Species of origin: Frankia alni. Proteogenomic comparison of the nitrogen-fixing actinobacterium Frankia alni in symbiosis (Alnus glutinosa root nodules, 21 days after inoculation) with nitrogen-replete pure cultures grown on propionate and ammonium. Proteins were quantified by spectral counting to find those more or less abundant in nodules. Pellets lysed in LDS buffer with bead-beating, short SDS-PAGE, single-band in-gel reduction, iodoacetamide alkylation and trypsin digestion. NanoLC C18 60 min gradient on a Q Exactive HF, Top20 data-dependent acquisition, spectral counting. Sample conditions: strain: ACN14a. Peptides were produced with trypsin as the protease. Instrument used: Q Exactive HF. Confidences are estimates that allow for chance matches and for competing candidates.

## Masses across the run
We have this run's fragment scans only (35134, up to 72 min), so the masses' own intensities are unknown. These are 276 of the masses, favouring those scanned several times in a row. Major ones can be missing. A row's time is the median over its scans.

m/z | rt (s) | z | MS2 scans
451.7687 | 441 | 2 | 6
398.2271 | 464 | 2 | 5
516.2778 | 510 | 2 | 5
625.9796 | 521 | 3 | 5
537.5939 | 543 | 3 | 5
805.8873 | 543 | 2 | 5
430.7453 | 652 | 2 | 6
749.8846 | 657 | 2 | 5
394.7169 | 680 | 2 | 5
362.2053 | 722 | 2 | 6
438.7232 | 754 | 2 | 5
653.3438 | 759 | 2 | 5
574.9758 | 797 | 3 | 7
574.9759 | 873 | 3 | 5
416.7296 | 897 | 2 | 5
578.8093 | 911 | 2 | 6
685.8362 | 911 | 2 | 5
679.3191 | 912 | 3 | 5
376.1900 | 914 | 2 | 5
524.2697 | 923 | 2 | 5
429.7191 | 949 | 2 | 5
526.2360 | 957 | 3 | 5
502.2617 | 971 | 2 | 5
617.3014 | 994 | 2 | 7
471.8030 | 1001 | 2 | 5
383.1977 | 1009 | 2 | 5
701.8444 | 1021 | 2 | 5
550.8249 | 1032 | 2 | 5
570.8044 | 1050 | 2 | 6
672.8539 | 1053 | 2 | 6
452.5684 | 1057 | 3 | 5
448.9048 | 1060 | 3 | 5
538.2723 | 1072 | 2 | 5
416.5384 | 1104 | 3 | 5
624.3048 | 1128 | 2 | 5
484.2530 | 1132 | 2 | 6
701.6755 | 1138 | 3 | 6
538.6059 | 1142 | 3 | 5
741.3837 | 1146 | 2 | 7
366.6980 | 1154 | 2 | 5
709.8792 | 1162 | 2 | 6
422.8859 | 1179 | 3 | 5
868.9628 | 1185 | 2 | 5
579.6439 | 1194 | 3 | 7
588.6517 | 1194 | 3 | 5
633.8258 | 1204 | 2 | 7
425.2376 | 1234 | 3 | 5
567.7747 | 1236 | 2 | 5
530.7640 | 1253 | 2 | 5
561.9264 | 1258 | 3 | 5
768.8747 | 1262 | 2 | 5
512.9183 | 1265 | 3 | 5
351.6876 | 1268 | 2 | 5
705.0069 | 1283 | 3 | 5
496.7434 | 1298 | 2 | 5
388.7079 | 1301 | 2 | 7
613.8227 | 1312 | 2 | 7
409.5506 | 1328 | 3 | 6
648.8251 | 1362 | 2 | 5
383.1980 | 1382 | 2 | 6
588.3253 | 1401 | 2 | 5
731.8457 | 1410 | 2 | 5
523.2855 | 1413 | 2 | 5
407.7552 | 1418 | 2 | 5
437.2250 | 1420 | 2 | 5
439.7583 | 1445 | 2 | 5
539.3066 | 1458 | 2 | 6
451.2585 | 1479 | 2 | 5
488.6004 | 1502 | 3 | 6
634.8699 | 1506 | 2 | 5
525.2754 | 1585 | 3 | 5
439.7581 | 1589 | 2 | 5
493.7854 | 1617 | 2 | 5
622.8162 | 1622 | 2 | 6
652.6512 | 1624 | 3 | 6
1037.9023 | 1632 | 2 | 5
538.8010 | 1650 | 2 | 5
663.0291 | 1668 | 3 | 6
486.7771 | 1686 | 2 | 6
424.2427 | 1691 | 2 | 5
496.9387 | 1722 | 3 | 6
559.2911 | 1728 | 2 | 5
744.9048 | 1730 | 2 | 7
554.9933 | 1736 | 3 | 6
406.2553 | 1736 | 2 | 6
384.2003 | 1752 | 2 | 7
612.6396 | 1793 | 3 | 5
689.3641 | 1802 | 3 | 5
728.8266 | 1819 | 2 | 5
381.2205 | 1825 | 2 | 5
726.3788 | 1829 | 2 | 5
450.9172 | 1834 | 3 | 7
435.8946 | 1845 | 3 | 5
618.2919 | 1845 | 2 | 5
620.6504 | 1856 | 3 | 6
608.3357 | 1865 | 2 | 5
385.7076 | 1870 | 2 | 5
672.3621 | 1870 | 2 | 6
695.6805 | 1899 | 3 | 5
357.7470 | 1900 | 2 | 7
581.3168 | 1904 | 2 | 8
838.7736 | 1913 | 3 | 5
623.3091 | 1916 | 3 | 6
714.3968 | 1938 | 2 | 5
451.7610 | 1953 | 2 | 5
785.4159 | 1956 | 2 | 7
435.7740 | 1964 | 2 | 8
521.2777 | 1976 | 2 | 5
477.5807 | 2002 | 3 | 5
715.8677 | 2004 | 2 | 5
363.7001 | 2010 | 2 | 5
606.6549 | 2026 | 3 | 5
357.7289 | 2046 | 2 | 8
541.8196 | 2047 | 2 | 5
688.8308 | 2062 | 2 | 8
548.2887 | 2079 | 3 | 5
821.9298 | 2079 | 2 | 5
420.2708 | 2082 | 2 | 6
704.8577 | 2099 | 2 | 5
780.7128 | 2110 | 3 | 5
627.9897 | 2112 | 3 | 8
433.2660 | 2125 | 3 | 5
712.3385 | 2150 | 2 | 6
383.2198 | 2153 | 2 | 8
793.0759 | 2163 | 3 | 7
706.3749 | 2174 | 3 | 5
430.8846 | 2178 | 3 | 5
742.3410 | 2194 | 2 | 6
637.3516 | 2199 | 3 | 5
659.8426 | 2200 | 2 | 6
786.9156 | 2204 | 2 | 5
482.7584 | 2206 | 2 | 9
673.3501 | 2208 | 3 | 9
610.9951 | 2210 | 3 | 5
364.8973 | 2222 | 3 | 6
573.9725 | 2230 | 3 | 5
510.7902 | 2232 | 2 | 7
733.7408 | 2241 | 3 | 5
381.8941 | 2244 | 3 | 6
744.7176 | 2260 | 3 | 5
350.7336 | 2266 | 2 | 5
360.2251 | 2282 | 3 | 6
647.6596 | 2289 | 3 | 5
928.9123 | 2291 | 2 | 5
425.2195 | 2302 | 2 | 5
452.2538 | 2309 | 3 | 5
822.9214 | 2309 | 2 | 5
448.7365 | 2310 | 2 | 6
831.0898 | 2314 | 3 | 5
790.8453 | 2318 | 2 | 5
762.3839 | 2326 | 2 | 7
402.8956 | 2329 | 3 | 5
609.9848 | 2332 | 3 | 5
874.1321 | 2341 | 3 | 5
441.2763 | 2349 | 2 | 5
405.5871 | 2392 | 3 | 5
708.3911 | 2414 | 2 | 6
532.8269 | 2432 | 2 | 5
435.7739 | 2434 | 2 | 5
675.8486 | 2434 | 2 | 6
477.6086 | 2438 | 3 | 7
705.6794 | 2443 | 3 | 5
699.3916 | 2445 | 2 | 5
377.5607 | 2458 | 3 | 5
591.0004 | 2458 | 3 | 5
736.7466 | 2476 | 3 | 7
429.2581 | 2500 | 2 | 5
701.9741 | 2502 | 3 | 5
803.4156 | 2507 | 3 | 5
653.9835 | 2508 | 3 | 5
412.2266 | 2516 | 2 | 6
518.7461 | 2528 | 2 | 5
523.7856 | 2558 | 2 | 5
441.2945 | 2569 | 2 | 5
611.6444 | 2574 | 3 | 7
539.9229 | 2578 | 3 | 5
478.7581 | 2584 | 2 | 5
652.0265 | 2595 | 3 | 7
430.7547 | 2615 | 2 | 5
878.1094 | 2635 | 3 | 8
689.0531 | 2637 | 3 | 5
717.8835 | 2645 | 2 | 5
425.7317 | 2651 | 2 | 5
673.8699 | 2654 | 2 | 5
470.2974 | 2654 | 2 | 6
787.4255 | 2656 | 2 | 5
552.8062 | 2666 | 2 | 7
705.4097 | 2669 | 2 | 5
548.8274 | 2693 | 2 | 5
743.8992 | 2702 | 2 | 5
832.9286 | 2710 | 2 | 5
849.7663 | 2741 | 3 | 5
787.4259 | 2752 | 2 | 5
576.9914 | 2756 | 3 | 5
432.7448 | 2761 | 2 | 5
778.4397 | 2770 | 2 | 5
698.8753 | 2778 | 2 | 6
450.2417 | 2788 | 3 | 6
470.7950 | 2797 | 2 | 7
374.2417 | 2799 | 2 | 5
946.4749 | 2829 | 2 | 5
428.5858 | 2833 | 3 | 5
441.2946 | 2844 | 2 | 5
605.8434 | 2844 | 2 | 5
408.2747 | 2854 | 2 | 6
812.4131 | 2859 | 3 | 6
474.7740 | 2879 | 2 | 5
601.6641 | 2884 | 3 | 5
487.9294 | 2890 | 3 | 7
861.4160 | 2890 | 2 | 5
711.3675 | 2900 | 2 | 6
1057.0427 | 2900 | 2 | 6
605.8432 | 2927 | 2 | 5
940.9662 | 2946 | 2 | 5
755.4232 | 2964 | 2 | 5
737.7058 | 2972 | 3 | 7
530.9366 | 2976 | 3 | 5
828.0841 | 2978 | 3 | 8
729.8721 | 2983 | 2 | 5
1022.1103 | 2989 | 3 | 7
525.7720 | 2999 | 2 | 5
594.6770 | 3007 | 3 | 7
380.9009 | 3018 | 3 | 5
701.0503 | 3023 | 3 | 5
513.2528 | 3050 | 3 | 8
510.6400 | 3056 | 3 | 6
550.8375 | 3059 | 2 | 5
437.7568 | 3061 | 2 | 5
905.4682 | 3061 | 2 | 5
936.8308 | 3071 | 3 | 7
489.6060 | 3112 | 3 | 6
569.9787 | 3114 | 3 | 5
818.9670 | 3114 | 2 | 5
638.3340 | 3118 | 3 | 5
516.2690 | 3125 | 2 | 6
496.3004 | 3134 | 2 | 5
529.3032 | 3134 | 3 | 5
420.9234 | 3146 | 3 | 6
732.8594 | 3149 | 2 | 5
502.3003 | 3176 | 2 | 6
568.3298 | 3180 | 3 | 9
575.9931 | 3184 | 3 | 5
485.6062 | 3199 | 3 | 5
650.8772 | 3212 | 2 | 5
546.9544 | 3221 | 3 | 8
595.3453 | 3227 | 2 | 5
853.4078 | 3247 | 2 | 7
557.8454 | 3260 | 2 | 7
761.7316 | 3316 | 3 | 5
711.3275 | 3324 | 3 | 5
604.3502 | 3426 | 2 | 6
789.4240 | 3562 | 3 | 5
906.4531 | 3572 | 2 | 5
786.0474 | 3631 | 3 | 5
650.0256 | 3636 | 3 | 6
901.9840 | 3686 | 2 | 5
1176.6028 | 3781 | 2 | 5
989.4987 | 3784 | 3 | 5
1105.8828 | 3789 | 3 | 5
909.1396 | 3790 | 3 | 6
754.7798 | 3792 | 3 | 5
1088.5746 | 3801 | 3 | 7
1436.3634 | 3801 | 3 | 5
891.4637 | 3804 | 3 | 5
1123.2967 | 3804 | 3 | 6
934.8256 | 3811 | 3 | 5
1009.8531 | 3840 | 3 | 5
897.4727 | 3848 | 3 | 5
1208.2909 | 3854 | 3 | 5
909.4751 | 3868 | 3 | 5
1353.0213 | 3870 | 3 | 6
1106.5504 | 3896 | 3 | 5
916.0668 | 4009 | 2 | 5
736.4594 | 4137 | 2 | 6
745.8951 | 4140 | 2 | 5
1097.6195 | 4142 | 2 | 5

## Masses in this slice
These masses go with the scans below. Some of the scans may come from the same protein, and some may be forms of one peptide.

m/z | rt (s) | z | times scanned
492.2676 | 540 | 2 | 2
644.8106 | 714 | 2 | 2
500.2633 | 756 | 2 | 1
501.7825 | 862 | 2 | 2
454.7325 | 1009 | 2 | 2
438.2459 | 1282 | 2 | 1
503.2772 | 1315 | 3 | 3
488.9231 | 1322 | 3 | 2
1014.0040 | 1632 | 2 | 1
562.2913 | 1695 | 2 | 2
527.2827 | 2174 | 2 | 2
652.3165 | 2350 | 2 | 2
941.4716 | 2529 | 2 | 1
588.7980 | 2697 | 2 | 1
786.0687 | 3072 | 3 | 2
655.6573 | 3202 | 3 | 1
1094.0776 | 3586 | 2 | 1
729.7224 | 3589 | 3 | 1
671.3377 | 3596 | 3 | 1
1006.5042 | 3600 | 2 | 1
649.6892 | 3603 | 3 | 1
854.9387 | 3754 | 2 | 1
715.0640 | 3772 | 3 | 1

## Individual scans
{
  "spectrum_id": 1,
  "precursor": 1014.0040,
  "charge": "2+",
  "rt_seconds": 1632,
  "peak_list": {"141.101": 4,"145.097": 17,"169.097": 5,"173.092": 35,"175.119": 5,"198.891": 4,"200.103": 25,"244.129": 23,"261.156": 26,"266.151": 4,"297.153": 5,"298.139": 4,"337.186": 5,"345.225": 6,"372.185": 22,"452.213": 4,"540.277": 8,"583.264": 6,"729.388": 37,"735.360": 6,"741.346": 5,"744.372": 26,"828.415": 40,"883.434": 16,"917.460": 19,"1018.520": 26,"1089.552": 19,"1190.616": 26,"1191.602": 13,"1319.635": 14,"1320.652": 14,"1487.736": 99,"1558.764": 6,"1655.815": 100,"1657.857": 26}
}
Candidate peptides: {"TAAQPAPAETATSTPSAEAVR": 0.99}
Marked peaks: 141.10 = int. PA-CO | 145.10 = a2 | 169.10 = int. PA | 173.09 = b2 | 175.12 = y1 | 200.10 = int. AQ | 244.13 = b3 | 266.15 = int. PAP | 297.15 = int. AQP | 298.14 = int. PAE | 337.19 = int. PAPA | 345.23 = y3 | 372.19 = b4 | 452.21 = b5-NH3 | 540.28 = b6 | 729.39 = y7 | 735.36 = y15-H2O^2 | 744.37 = y15^2 | 828.42 = y17^2 | 883.43 = y18-H2O^2 | 917.46 = y9 | 1018.52 = y10 | 1089.55 = y11 | 1190.62 = y12 | 1319.64 = y13 | 1487.74 = y15 | 1558.76 = y16 | 1655.82 = y17

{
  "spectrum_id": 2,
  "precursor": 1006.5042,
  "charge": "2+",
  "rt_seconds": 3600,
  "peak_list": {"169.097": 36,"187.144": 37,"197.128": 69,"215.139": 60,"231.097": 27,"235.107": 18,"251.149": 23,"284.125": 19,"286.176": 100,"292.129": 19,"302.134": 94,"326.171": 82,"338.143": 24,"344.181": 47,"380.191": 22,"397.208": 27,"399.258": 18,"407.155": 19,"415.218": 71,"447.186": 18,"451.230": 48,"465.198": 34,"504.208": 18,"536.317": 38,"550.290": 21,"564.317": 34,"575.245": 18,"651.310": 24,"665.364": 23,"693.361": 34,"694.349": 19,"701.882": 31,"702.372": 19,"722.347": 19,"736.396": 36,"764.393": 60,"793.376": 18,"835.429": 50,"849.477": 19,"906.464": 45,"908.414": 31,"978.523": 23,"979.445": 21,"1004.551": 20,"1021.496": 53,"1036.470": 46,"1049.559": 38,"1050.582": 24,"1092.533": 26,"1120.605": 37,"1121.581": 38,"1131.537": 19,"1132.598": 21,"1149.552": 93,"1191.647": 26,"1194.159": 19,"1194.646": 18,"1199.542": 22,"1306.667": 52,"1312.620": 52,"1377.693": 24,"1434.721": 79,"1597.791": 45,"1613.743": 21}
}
Candidate peptides: {"ITEAYGADAAAEIAEHLPAV": 0.99}
Marked peaks: 169.10 = int. PA | 187.14 = a2 | 197.13 = b2-H2O | 215.14 = b2 | 231.10 = int. TE | 235.11 = int. AY | 251.15 = int. HL | 284.13 = int. TEA-H2O | 286.18 = y3 | 292.13 = int. AYG | 302.13 = int. TEA | 326.17 = b3-H2O | 338.14 = int. AEH | 344.18 = b3 | 380.19 = int. EHL | 397.21 = b4-H2O | 399.26 = y4 | 407.16 = int. YGAD | 415.22 = b4 | 451.23 = int. IAEH | 465.20 = int. TEAY | 536.32 = y5 | 665.36 = y6 | 736.40 = y7 | 849.48 = y8 | 978.52 = y9 | 1049.56 = y10 | 1120.61 = y11 | 1191.65 = y12 | 1306.67 = y13 | 1377.69 = y14 | 1434.72 = y15 | 1597.79 = y16 | 1613.74 = b16

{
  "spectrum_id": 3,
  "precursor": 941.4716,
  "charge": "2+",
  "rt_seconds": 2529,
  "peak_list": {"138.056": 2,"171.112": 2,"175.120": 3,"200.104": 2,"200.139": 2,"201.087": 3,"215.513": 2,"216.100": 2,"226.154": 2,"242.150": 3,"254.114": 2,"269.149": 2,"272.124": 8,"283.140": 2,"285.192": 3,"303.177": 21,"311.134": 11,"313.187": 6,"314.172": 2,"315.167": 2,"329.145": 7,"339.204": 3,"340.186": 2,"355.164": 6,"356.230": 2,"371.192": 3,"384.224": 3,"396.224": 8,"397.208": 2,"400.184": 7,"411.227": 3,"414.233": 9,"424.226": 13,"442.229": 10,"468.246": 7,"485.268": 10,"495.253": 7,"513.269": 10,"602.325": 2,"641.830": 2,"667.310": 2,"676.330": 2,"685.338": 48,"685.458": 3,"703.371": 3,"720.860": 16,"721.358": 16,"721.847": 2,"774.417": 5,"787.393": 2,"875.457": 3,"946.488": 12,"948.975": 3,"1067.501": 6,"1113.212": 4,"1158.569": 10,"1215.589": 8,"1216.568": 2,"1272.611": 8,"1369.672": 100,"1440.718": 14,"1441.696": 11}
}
Candidate peptides: {"EAAGLAPGGPDATATALDGAR": 0.99}
Marked peaks: 171.11 = int. GL | 175.12 = y1 | 200.10 = int. AAG | 201.09 = b2 | 242.15 = int. AGL | 254.11 = b3-H2O | 272.12 = b3 | 283.14 = int. APGG | 303.18 = y3 | 311.13 = b4-H2O | 313.19 = int. AAGL | 329.15 = b4 | 339.20 = int. GLAP | 414.23 = a5 | 424.23 = b5-H2O | 442.23 = b5 | 485.27 = a6 | 495.25 = b6-H2O | 513.27 = b6 | 602.33 = y6 | 676.33 = y15-H2O^2 | 685.34 = y15^2 | 703.37 = y7 | 720.86 = y16^2 | 721.36 = y16^2+i | 774.42 = y8 | 875.46 = y9 | 946.49 = y10 | 1158.57 = y12 | 1215.59 = y13 | 1272.61 = y14 | 1369.67 = y15 | 1440.72 = y16

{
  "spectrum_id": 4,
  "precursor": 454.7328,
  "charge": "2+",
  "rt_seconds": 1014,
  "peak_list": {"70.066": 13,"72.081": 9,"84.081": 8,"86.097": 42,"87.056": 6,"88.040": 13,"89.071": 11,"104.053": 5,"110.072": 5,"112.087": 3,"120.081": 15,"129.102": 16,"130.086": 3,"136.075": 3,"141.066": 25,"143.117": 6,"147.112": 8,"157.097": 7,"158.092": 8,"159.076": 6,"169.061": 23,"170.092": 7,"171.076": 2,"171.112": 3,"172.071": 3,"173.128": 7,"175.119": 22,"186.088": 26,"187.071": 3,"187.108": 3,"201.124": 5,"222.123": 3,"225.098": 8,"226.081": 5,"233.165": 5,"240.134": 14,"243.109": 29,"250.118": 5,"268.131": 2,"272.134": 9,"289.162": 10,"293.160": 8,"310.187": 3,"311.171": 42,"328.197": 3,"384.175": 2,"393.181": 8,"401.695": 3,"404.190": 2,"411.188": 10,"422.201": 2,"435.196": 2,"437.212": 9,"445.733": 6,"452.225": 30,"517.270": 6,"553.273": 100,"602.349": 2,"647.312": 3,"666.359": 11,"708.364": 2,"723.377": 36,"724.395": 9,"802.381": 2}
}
Candidate peptides: {"ANGLTYNR": 0.99}
Marked peaks: 86.10 = imm. L/I | 87.06 = imm. N | 112.09 = imm. R-NH3 | 136.08 = imm. Y | 143.12 = int. GL-CO | 158.09 = a2 | 169.06 = b2-NH3 | 171.11 = int. GL | 172.07 = int. NG | 175.12 = y1 | 186.09 = b2 | 225.10 = b3-H2O | 226.08 = b3-NH3 | 243.11 = b3 | 272.13 = y2-NH3 | 289.16 = y2 | 435.20 = y3-NH3 | 452.23 = y3 | 553.27 = y4 | 666.36 = y5 | 723.38 = y6

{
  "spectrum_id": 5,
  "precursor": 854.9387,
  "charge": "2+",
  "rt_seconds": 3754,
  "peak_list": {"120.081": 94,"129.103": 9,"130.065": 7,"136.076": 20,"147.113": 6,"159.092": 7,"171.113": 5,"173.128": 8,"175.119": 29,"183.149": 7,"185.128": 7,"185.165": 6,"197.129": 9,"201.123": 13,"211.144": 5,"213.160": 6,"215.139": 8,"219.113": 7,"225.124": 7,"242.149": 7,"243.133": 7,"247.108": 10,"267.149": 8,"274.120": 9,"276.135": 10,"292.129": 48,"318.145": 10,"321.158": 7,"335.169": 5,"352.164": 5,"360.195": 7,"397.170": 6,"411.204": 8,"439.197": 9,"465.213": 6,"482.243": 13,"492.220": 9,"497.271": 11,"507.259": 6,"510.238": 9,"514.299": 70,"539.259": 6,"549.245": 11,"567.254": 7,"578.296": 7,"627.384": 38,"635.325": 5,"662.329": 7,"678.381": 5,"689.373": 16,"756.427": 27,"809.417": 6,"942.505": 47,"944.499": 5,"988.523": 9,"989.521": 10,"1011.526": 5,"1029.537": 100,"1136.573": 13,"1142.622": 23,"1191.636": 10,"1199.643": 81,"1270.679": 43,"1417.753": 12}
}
Candidate peptides: {"SGFFAGLSWELPLER": 0.99}
Marked peaks: 120.08 = imm. F | 159.09 = imm. W | 171.11 = int. GL | 173.13 = int. LS-CO | 175.12 = y1 | 183.15 = int. LP-CO | 201.12 = int. LS | 211.14 = int. LP | 215.14 = int. EL-CO | 219.11 = int. FA | 225.12 = int. EL-H2O | 242.15 = int. AGL | 243.13 = int. EL | 274.12 = b3-H2O | 276.14 = int. FAG | 292.13 = b3 | 352.16 = int. GFF | 411.20 = a4 | 439.20 = b4 | 482.24 = a5 | 492.22 = b5-H2O | 497.27 = y4-NH3 | 510.24 = b5 | 514.30 = y4 | 539.26 = a6 | 549.25 = b6-H2O | 567.25 = b6 | 627.38 = y5 | 662.33 = b7-H2O | 756.43 = y6 | 942.51 = y7 | 1011.53 = y8-H2O | 1029.54 = y8 | 1142.62 = y9 | 1199.64 = y10 | 1270.68 = y11 | 1417.75 = y12

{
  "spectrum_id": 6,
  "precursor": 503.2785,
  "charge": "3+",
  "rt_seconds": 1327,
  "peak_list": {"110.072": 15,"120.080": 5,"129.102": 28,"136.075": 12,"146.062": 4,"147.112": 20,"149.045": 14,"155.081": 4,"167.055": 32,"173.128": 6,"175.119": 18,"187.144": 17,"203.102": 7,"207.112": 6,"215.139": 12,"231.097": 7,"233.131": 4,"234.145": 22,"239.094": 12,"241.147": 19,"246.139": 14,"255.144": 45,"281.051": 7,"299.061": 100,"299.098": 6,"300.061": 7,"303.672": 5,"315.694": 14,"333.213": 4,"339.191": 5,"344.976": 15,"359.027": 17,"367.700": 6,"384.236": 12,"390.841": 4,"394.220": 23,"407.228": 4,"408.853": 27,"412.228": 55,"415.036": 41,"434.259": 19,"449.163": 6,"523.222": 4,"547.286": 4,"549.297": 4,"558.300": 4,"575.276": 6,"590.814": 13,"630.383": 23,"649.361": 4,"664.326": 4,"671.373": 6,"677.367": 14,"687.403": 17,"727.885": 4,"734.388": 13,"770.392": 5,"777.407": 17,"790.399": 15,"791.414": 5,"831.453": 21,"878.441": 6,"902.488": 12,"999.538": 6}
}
Candidate peptides: {"RPGTPPAGSGPVSLSK": 0.99}
Marked peaks: 129.10 = y1-H2O | 147.11 = y1 | 234.15 = y2 | 246.14 = b5-H2O^2 | 255.14 = b5^2 | 303.67 = b6^2 | 315.69 = y6^2 | 339.19 = b7^2 | 367.70 = b8^2 | 384.24 = a4 | 394.22 = b4-H2O | 407.23 = y9-H2O^2 | 412.23 = b4 | 434.26 = y4 | 590.81 = y13-NH3^2 | 630.38 = y6 | 677.37 = b7 | 687.40 = y7 | 734.39 = b8 | 831.45 = y9 | 878.44 = b10 | 902.49 = y10 | 999.54 = y11

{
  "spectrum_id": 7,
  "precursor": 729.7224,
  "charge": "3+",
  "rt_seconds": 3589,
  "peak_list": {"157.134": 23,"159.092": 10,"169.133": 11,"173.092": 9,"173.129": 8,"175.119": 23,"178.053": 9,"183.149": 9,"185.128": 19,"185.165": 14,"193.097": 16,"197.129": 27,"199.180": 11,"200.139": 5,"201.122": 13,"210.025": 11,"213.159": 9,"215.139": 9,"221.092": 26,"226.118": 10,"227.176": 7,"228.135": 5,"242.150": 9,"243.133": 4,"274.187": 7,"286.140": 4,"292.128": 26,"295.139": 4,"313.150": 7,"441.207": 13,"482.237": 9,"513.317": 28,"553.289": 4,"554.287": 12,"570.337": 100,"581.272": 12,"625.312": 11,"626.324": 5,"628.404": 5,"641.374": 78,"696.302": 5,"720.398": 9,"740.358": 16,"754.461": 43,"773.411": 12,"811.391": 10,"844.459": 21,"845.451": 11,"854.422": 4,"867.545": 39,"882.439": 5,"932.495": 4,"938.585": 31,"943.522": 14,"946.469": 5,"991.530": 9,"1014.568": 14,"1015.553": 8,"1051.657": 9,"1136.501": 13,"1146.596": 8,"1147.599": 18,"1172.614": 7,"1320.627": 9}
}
Candidate peptides: {"GYAFAADPSQQLALLAGPQIR": 0.99}
Marked peaks: 157.13 = int. LA-CO | 175.12 = y1 | 185.13 = int. LA | 193.10 = a2 | 199.18 = int. LL-CO | 221.09 = b2 | 226.12 = int. PQ | 227.18 = int. LL | 242.15 = int. QL | 292.13 = b3 | 295.14 = int. PSQ-H2O | 313.15 = int. PSQ | 441.21 = int. PSQQ | 513.32 = y4 | 570.34 = y5 | 581.27 = b6 | 641.37 = y6 | 696.30 = b7 | 754.46 = y7 | 867.55 = y8 | 938.59 = y9 | 1051.66 = y10 | 1136.50 = b11 | 1320.63 = b13

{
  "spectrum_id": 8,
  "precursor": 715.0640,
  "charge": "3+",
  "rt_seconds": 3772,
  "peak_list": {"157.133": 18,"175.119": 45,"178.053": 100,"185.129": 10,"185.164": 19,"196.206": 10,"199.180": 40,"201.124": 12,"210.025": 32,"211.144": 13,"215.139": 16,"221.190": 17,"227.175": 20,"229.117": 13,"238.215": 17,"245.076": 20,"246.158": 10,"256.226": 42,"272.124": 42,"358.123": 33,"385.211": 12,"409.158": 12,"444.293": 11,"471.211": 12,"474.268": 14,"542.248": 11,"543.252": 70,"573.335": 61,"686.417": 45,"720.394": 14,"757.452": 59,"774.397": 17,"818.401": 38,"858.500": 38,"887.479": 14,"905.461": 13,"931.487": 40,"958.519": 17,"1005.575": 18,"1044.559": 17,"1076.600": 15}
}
Candidate peptides: {"ILADLAVNDAAAFTALVEVAR": 0.99}
Marked peaks: 175.12 = y1 | 199.18 = a2 | 227.18 = b2 | 246.16 = y2 | 474.27 = y4 | 573.34 = y5 | 686.42 = y6 | 757.45 = y7 | 858.50 = y8 | 1005.58 = y9 | 1076.60 = y10

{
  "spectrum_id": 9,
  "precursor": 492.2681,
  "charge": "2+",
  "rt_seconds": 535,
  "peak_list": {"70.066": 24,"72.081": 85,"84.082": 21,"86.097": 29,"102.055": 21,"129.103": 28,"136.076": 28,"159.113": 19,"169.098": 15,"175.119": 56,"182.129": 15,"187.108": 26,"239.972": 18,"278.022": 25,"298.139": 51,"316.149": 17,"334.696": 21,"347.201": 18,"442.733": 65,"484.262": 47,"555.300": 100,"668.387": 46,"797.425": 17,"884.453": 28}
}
Candidate peptides: {"VSEIAHTAR": 0.99}
Marked peaks: 72.08 = imm. V | 86.10 = imm. L/I | 102.06 = imm. E | 159.11 = a2 | 169.10 = b2-H2O | 175.12 = y1 | 187.11 = b2 | 298.14 = b3-H2O | 316.15 = b3 | 334.70 = y6^2 | 347.20 = y3 | 442.73 = y8^2 | 484.26 = y4 | 555.30 = y5 | 668.39 = y6 | 797.43 = y7 | 884.45 = y8

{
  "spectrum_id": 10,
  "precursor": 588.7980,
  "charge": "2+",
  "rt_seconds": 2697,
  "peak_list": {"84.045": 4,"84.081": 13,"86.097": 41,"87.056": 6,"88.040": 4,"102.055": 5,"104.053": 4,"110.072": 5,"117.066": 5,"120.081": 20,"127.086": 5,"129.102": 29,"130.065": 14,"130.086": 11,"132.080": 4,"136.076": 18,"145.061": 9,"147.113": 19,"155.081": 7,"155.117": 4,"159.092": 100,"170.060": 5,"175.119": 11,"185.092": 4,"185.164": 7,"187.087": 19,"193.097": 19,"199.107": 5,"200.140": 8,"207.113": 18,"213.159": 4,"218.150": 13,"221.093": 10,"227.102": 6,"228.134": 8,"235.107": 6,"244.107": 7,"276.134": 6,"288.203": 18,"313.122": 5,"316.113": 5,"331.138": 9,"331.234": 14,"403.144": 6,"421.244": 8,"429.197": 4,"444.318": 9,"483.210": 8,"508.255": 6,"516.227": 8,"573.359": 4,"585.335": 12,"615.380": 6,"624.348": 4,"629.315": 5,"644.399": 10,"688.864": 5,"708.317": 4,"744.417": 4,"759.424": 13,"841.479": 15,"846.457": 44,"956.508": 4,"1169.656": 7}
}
Candidate peptides: {"SGWSDAEILAK": 0.99}
Marked peaks: 84.05 = imm. E-H2O | 84.08 = imm. K-NH3 | 86.10 = imm. L/I | 88.04 = imm. D | 102.06 = imm. E | 117.07 = a2 | 129.10 = y1-H2O | 130.09 = y1-NH3 | 145.06 = b2 | 147.11 = y1 | 159.09 = imm. W | 200.14 = y2-H2O | 218.15 = y2 | 244.11 = int. GW | 316.11 = int. DAE | 331.14 = b3 | 331.23 = y3 | 403.14 = int. SDAE | 429.20 = int. DAEI | 444.32 = y4 | 508.26 = y9-NH3^2 | 573.36 = y5 | 644.40 = y6 | 759.42 = y7 | 846.46 = y8

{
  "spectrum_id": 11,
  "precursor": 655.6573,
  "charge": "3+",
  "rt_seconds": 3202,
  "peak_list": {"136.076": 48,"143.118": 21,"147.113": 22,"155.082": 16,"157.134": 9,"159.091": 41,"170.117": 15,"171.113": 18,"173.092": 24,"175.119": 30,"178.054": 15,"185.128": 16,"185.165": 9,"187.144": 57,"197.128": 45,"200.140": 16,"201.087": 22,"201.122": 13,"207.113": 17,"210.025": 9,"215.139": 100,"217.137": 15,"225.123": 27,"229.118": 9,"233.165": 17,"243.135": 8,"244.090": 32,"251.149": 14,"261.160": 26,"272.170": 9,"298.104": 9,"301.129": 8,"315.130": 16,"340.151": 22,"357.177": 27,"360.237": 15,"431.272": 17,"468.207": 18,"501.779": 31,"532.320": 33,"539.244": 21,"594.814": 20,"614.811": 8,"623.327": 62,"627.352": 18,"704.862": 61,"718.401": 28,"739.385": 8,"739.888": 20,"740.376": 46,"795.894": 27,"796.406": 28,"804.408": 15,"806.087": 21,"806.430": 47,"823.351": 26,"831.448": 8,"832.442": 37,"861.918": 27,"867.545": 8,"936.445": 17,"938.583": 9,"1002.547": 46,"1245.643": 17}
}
Candidate peptides: {"ELDQAYGWGLNWTAGRK": 0.99}
Marked peaks: 136.08 = imm. Y | 143.12 = int. GL-CO | 147.11 = y1 | 155.08 = int. TA-H2O | 159.09 = imm. W | 171.11 = int. GL | 173.09 = int. TA | 201.12 = int. LD-CO | 215.14 = a2 | 225.12 = b2-H2O | 229.12 = int. LD | 243.14 = b2 | 301.13 = int. NW | 315.13 = int. DQA | 340.15 = b3-H2O | 357.18 = int. LDQ | 360.24 = y3 | 431.27 = y4 | 468.21 = b4-H2O | 501.78 = y9^2 | 532.32 = y5 | 539.24 = b5-H2O | 594.81 = y10^2 | 614.81 = y11-NH3^2 | 623.33 = y11^2 | 704.86 = y12^2 | 718.40 = y6 | 740.38 = y13^2 | 795.89 = y14-NH3^2 | 804.41 = y14^2 | 832.44 = y7 | 861.92 = y15^2 | 1002.55 = y9 | 1245.64 = y11

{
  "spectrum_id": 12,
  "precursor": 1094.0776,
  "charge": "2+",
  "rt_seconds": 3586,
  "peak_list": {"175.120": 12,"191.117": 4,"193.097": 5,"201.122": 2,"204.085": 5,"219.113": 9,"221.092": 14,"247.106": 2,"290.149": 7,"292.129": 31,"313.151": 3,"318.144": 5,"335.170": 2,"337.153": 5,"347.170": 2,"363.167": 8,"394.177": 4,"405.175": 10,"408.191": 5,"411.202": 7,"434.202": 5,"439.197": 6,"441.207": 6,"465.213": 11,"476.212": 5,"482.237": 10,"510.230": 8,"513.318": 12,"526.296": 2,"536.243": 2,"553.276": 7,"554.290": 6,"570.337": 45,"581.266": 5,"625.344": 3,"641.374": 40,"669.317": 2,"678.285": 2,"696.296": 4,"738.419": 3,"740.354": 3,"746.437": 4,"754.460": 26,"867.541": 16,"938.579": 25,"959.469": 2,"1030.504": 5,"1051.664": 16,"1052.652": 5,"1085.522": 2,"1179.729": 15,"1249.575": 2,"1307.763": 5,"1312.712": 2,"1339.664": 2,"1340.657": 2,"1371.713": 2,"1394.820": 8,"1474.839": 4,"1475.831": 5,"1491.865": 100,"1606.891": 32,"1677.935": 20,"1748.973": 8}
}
The same neutral mass as scan 7, in a different charge state and at about the same time. The peaks in common include that scan's y1, y4, y5, y6, y7, y8, y9 and y10.
Candidate peptides: {"GYAFAADPSQQLALLAGPQIR": 0.99}
Marked peaks: 175.12 = y1 | 191.12 = int. AF-CO | 193.10 = a2 | 219.11 = int. AF | 221.09 = b2 | 290.15 = int. AFA | 292.13 = b3 | 313.15 = int. PSQ | 405.18 = int. FAAD | 411.20 = a4 | 439.20 = b4 | 441.21 = int. PSQQ | 482.24 = a5 | 510.23 = b5 | 513.32 = y4 | 553.28 = a6 | 554.29 = int. PSQQL | 570.34 = y5 | 581.27 = b6 | 641.37 = y6 | 678.29 = b7-H2O | 696.30 = b7 | 746.44 = y14^2 | 754.46 = y7 | 867.54 = y8 | 938.58 = y9 | 1051.66 = y10 | 1179.73 = y11 | 1249.58 = b12 | 1307.76 = y12 | 1394.82 = y13 | 1474.84 = y14-NH3 | 1475.83 = y14-NH3+i | 1491.87 = y14 | 1606.89 = y15 | 1677.94 = y16 | 1748.97 = y17

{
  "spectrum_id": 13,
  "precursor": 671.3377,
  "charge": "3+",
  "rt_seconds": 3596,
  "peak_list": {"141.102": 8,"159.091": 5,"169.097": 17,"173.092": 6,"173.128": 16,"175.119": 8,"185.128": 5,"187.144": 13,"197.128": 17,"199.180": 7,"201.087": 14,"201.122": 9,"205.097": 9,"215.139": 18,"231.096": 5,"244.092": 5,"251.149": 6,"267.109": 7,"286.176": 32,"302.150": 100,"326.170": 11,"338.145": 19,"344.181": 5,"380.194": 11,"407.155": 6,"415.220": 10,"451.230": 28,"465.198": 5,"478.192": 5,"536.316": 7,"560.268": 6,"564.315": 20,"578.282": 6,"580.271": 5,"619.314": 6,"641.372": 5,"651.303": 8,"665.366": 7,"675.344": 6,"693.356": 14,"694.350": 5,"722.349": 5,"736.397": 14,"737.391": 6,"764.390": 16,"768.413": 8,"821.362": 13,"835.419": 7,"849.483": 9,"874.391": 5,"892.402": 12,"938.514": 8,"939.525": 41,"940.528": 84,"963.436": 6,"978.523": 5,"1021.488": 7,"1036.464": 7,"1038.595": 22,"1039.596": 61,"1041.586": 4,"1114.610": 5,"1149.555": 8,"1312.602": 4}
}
Same neutral mass as scan 2, at another charge and at about the same time. Shared peaks include scan 2's b3, b4, y3, y5, y6, y7, y8 and y9.
Candidate peptides: {"ITEAYGADAAAEIAEHLPAV": 0.99}
Marked peaks: 187.14 = a2 | 197.13 = b2-H2O | 215.14 = b2 | 244.09 = int. GAD | 286.18 = y3 | 326.17 = b3-H2O | 338.15 = int. AEH | 344.18 = b3 | 380.19 = int. EHL | 407.16 = int. YGAD | 415.22 = b4 | 451.23 = int. IAEH | 465.20 = int. TEAY | 536.32 = y5 | 560.27 = b5-H2O | 578.28 = b5 | 665.37 = y6 | 736.40 = y7 | 821.36 = b8 | 849.48 = y8 | 874.39 = b9-H2O | 892.40 = b9 | 963.44 = b10 | 978.52 = y9

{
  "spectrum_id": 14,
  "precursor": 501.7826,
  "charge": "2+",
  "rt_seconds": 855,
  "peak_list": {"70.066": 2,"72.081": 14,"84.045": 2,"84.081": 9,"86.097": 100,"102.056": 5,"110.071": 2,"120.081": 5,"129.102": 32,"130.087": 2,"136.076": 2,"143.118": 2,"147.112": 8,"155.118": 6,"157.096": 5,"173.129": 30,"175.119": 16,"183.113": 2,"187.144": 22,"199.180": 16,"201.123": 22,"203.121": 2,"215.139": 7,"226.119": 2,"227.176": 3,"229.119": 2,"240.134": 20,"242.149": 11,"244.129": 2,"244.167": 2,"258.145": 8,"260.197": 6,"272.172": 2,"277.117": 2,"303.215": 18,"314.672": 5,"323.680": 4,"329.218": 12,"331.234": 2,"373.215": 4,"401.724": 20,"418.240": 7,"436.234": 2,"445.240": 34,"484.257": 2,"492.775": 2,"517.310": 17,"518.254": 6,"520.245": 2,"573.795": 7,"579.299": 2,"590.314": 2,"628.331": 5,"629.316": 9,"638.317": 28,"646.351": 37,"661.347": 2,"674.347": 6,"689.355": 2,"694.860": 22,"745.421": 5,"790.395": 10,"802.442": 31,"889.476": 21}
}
Candidate peptides: {"LSGVEVDRK": 0.99}
Marked peaks: 72.08 = imm. V | 84.05 = imm. E-H2O | 84.08 = imm. K-NH3 | 86.10 = imm. L/I | 102.06 = imm. E | 129.10 = y1-H2O | 130.09 = y1-NH3 | 147.11 = y1 | 157.10 = int. GV | 173.13 = a2 | 183.11 = b2-H2O | 201.12 = b2 | 226.12 = int. SGV-H2O | 229.12 = int. VE | 240.13 = b3-H2O | 244.13 = int. SGV | 258.15 = b3 | 303.22 = y2 | 314.67 = y5-H2O^2 | 323.68 = y5^2 | 373.22 = y6^2 | 401.72 = y7^2 | 418.24 = y3 | 436.23 = y8-H2O^2 | 445.24 = y8^2 | 492.78 = parent-H2O^2 | 517.31 = y4 | 646.35 = y5 | 745.42 = y6 | 802.44 = y7 | 889.48 = y8

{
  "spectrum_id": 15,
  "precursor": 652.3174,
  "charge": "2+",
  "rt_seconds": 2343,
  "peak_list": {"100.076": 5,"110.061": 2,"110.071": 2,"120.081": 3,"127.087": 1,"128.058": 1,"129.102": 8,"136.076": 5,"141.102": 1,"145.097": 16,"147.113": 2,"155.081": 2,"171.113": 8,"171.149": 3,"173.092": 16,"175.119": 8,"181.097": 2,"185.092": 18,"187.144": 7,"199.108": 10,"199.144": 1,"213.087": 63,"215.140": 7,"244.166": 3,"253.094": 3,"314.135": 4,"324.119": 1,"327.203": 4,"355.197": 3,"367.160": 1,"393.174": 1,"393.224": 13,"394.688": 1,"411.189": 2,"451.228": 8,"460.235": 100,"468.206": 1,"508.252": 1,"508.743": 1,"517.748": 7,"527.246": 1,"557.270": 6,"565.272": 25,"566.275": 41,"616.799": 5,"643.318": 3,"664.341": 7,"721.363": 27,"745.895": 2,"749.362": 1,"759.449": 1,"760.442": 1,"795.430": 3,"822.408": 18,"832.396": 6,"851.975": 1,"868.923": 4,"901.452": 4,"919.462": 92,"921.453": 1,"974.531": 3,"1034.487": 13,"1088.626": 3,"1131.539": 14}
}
Candidate peptides: {"ATPDPTGVGDAFR": 0.99}
Marked peaks: 120.08 = imm. F | 145.10 = a2 | 155.08 = b2-H2O | 171.11 = int. TP-CO | 173.09 = b2 | 175.12 = y1 | 181.10 = int. TP-H2O | 185.09 = int. PD-CO | 199.11 = int. TP | 213.09 = int. PD | 314.14 = int. TPD | 355.20 = int. PTGV | 367.16 = b4-H2O | 393.22 = y3 | 411.19 = int. TPDP | 451.23 = y9-H2O^2 | 460.24 = y9^2 | 468.21 = int. PDPTG | 508.25 = y4 | 508.74 = y10-H2O^2 | 517.75 = y10^2 | 527.25 = int. PTGVGD | 557.27 = y11-H2O^2 | 565.27 = y5 | 566.28 = y11^2 | 616.80 = y12^2 | 643.32 = parent-H2O^2 | 664.34 = y6 | 721.36 = y7 | 822.41 = y8 | 901.45 = y9-H2O | 919.46 = y9 | 1034.49 = y10 | 1131.54 = y11

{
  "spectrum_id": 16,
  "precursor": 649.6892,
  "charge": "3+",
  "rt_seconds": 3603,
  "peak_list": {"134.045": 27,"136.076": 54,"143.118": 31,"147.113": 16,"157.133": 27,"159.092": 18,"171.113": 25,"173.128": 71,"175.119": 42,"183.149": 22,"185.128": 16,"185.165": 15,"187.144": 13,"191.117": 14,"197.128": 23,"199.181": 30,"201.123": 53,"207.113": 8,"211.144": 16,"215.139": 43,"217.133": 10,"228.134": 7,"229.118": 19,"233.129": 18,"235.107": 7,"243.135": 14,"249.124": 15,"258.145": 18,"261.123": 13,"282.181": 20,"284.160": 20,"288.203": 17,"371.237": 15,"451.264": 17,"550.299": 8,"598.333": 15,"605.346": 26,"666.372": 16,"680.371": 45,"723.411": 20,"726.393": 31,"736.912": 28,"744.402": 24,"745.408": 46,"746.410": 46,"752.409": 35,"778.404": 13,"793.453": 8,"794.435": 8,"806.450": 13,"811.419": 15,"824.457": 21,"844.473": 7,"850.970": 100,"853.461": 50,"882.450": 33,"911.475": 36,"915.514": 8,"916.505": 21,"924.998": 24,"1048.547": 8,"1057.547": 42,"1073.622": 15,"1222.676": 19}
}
Candidate peptides: {"IADRPGLTVGLEHLLDLD": 0.99}
Marked peaks: 134.05 = y1 | 157.13 = a2 | 185.13 = b2 | 229.12 = y2-H2O | 258.15 = int. TVG | 680.37 = b13^2 | 723.41 = b7 | 736.91 = b14^2 | 746.41 = y14^2 | 793.45 = b15^2 | 806.45 = b8-H2O | 824.46 = b8 | 850.97 = b16^2 | 1222.68 = b12

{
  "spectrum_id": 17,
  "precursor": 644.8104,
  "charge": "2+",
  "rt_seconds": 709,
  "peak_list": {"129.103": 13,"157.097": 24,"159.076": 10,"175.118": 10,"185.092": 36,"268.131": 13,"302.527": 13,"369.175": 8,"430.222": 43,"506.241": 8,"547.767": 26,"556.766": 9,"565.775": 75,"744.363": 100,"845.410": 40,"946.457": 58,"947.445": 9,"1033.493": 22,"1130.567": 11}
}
Candidate peptides: {"GTPSTTPDRANAT": 0.90}
Marked peaks: 157.10 = int. PS-CO | 159.08 = b2 | 185.09 = int. PS | 556.77 = y11-H2O^2 | 565.78 = y11^2 | 744.36 = y7 | 845.41 = y8 | 946.46 = y9 | 1033.49 = y10

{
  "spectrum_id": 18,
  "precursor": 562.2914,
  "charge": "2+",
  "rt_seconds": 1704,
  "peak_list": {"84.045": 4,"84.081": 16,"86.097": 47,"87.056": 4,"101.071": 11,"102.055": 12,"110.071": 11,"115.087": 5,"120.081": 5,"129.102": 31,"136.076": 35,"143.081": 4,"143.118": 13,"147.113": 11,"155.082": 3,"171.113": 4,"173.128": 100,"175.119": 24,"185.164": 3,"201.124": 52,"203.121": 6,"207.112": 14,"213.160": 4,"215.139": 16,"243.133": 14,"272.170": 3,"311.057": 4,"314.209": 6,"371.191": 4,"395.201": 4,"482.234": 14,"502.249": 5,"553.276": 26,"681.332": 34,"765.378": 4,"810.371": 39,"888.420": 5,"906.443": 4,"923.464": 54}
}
Candidate peptides: {"TVLEQASGYR": 0.99}
Marked peaks: 84.05 = imm. E-H2O | 86.10 = imm. L/I | 101.07 = imm. Q | 102.06 = imm. E | 136.08 = imm. Y | 173.13 = a2 | 175.12 = y1 | 185.16 = int. VL-CO | 201.12 = b2 | 213.16 = int. VL | 215.14 = int. LE-CO | 243.13 = int. LE | 314.21 = b3 | 371.19 = int. LEQ | 395.20 = y3 | 482.23 = y4 | 553.28 = y5 | 681.33 = y6 | 810.37 = y7 | 906.44 = y8-NH3 | 923.46 = y8

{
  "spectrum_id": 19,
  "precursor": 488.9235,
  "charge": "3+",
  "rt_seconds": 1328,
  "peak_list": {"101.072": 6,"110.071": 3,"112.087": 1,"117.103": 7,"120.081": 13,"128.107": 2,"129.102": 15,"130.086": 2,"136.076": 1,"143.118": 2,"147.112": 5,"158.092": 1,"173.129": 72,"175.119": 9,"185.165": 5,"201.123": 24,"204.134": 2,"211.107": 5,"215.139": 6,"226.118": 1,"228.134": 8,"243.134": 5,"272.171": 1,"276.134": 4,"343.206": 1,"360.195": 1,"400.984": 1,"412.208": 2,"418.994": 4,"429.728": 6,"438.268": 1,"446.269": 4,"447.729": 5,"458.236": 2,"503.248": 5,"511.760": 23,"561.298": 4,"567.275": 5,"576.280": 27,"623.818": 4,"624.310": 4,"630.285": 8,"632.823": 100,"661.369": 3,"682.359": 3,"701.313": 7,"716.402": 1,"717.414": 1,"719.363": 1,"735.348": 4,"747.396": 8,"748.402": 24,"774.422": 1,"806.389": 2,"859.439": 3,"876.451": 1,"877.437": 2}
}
Candidate peptides: {"TVLEQASGYRGQR": 0.99}
Marked peaks: 101.07 = imm. Q | 112.09 = imm. R-NH3 | 136.08 = imm. Y | 158.09 = y1-NH3 | 173.13 = a2 | 175.12 = y1 | 201.12 = b2 | 215.14 = int. LE-CO | 243.13 = int. LE | 360.20 = y3 | 412.21 = y7^2 | 447.73 = y8^2 | 503.25 = y9-NH3^2 | 511.76 = y9^2 | 567.28 = y10-H2O^2 | 576.28 = y10^2 | 623.82 = y11-H2O^2 | 624.31 = y11-NH3^2 | 632.82 = y11^2 | 682.36 = y12^2 | 719.36 = y6-NH3 | 806.39 = y7-NH3 | 876.45 = y8-H2O

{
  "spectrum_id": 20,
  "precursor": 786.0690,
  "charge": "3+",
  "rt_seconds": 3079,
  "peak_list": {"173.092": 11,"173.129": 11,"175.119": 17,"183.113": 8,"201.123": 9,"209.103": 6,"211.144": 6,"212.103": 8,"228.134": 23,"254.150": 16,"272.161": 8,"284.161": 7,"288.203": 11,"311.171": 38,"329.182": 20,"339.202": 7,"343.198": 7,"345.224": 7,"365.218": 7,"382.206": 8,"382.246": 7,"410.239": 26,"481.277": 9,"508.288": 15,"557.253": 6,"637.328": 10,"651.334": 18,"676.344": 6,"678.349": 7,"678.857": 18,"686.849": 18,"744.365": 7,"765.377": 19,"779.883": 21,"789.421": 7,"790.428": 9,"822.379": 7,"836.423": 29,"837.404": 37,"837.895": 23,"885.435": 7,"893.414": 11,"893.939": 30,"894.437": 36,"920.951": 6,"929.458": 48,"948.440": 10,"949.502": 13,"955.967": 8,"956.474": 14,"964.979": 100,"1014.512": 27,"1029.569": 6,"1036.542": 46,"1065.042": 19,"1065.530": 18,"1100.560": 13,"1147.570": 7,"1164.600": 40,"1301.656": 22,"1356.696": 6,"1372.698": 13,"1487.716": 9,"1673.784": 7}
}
Candidate peptides: {"ATRTAAQPAPAETATSTPSAEAVR via the M+1 peak": 0.30}
Marked peaks: 173.09 = b2 | 175.12 = y1 | 345.22 = y3 | 686.85 = y14-H2O^2 | 744.37 = y15^2 | 779.88 = y16^2 | 1036.54 = b11 | 1147.57 = b12-H2O | 1301.66 = y13-H2O | 1372.70 = y14-H2O | 1487.72 = y15

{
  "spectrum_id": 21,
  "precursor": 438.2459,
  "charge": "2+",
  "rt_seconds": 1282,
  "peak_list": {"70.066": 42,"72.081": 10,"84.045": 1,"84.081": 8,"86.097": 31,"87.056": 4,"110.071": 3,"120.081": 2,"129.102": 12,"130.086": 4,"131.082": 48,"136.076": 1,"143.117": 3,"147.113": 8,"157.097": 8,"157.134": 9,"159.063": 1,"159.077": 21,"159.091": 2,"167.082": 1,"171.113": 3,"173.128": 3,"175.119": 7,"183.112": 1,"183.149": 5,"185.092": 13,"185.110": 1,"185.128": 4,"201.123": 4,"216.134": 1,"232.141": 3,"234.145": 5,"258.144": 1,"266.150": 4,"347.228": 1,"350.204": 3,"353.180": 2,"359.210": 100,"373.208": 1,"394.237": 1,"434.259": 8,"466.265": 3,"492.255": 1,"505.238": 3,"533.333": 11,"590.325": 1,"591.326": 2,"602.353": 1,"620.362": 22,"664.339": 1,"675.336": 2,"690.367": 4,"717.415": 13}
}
Candidate peptides: {"SAPSVSLSK": 0.99}
Marked peaks: 70.07 = imm. P | 72.08 = imm. V | 84.08 = imm. K-NH3 | 86.10 = imm. L/I | 129.10 = y1-H2O | 130.09 = y1-NH3 | 131.08 = a2 | 147.11 = y1 | 157.10 = int. PS-CO | 159.08 = b2 | 167.08 = int. PS-H2O | 173.13 = int. SL-CO | 183.11 = int. SL-H2O | 185.09 = int. PS | 201.12 = int. SL | 216.13 = y2-H2O | 234.15 = y2 | 347.23 = y3 | 350.20 = y7-H2O^2 | 359.21 = y7^2 | 434.26 = y4 | 533.33 = y5 | 602.35 = y6-H2O | 620.36 = y6 | 717.42 = y7

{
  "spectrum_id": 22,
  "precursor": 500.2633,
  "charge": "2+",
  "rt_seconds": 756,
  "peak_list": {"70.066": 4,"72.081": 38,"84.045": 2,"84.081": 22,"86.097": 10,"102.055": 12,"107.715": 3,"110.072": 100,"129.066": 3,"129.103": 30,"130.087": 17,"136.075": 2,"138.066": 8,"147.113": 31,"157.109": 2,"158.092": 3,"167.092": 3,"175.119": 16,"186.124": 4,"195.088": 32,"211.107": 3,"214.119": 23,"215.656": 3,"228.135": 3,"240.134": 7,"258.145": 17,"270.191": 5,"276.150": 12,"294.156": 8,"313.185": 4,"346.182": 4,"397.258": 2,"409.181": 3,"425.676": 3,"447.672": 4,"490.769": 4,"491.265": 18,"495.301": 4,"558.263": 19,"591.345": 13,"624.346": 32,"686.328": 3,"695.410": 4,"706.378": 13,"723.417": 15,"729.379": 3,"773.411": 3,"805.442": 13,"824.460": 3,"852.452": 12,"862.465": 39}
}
Candidate peptides: {"HGVDTTTIR": 0.99}
Marked peaks: 72.08 = imm. V | 86.10 = imm. L/I | 110.07 = imm. H | 157.11 = y1-H2O | 158.09 = y1-NH3 | 167.09 = a2 | 175.12 = y1 | 195.09 = b2 | 270.19 = y2-H2O | 294.16 = b3 | 409.18 = b4 | 491.27 = parent-H2O^2 | 591.35 = y5 | 706.38 = y6 | 805.44 = y7 | 862.47 = y8

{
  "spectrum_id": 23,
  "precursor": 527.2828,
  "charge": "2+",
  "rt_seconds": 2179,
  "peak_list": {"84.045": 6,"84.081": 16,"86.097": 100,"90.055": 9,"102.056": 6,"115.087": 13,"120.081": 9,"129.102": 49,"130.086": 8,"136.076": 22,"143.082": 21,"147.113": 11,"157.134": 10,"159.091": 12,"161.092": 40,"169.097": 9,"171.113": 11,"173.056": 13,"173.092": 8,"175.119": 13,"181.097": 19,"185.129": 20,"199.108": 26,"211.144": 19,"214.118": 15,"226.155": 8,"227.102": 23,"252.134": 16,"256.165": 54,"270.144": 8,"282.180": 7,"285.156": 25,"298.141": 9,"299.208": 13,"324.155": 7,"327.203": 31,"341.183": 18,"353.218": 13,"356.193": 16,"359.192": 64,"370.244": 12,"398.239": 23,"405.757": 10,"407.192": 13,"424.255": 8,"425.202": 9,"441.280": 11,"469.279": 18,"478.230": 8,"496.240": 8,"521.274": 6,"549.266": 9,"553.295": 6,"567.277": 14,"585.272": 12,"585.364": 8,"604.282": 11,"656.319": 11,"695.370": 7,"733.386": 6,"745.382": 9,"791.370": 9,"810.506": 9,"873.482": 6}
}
Candidate peptides: {"AALAAAPEPTAA": 0.99}
Marked peaks: 84.05 = imm. E-H2O | 86.10 = imm. L/I | 90.06 = y1 | 102.06 = imm. E | 115.09 = a2 | 143.08 = b2 | 157.13 = int. AL-CO | 161.09 = y2 | 169.10 = int. AP | 171.11 = int. PT-CO | 173.09 = int. TA | 181.10 = int. PT-H2O | 185.13 = int. AL | 199.11 = int. PT | 214.12 = int. AAA | 227.10 = int. PE | 252.13 = int. PTA-H2O | 256.17 = b3 | 270.14 = int. PTA | 298.14 = int. APE | 299.21 = a4 | 324.16 = int. PEP | 327.20 = b4 | 341.18 = y4-H2O | 359.19 = y4 | 370.24 = a5 | 398.24 = b5 | 425.20 = int. PEPT | 441.28 = a6 | 469.28 = b6 | 496.24 = int. PEPTA | 567.28 = y6-H2O | 656.32 = y7 | 695.37 = b8

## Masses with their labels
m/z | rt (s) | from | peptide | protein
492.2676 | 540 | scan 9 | VSEIAHTAR | adoK
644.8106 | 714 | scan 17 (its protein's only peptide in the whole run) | GTPSTTPDRANAT | orn (rests on one peptide)
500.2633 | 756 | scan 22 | HGVDTTTIR | adoK
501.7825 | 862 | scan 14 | LSGVEVDRK | rplT
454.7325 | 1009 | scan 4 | ANGLTYNR | rplT
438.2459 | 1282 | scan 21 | SAPSVSLSK | terA
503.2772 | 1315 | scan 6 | RPGTPPAGSGPVSLSK | terA
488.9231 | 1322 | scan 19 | TVLEQASGYRGQR | rplT
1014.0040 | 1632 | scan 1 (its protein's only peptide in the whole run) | TAAQPAPAETATSTPSAEAVR | trpB (rests on one peptide)
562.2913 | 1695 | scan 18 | TVLEQASGYR | rplT
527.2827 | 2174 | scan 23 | AALAAAPEPTAA | rplT
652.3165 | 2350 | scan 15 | ATPDPTGVGDAFR | adoK
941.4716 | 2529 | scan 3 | EAAGLAPGGPDATATALDGAR | dapB
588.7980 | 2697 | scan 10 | SGWSDAEILAK | adoK
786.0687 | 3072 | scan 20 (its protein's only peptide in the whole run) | ATRTAAQPAPAETATSTPSAEAVR via the M+1 peak (only a guess) | trpB, if the peptide is right (rests on one peptide)
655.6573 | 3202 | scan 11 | ELDQAYGWGLNWTAGRK | terA
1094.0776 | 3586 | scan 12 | GYAFAADPSQQLALLAGPQIR | adoK
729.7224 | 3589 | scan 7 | GYAFAADPSQQLALLAGPQIR | adoK
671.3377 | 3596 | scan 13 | ITEAYGADAAAEIAEHLPAV | adoK
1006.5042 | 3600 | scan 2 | ITEAYGADAAAEIAEHLPAV | adoK
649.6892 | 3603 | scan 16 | IADRPGLTVGLEHLLDLD | dapB
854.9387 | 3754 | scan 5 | SGFFAGLSWELPLER | adoK
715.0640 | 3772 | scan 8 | ILADLAVNDAAAFTALVEVAR | rplT

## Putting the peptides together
- Scans 2, 5, 7, 9, 10, 12, 13, 15 and 22: 7 peptides of Adenosine kinase (adoK, Q0RFH7). These scans cover residues 91-108, 170-190, 213-223, 255-282 and 314-333 of its 333 residues.
- Scans 3 and 16: 2 peptides of 4-hydroxy-tetrahydrodipicolinate reductase (dapB, Q0RDT3). These scans cover residues 143-163 and 218-235 of its 235 residues.
- Scans 4, 8, 14, 18, 19 and 23: 6 peptides of Large ribosomal subunit protein bL20 (rplT, Q0RFA0). These scans cover residues 16-28, 71-78 and 85-126 of its 126 residues.
- Scans 6, 11 and 21: 3 peptides of Tellurium resistance protein terA (Partial) (terA, Q0RDE9). These scans cover residues 8-23, 29-37 and 210-226 of its 226 residues.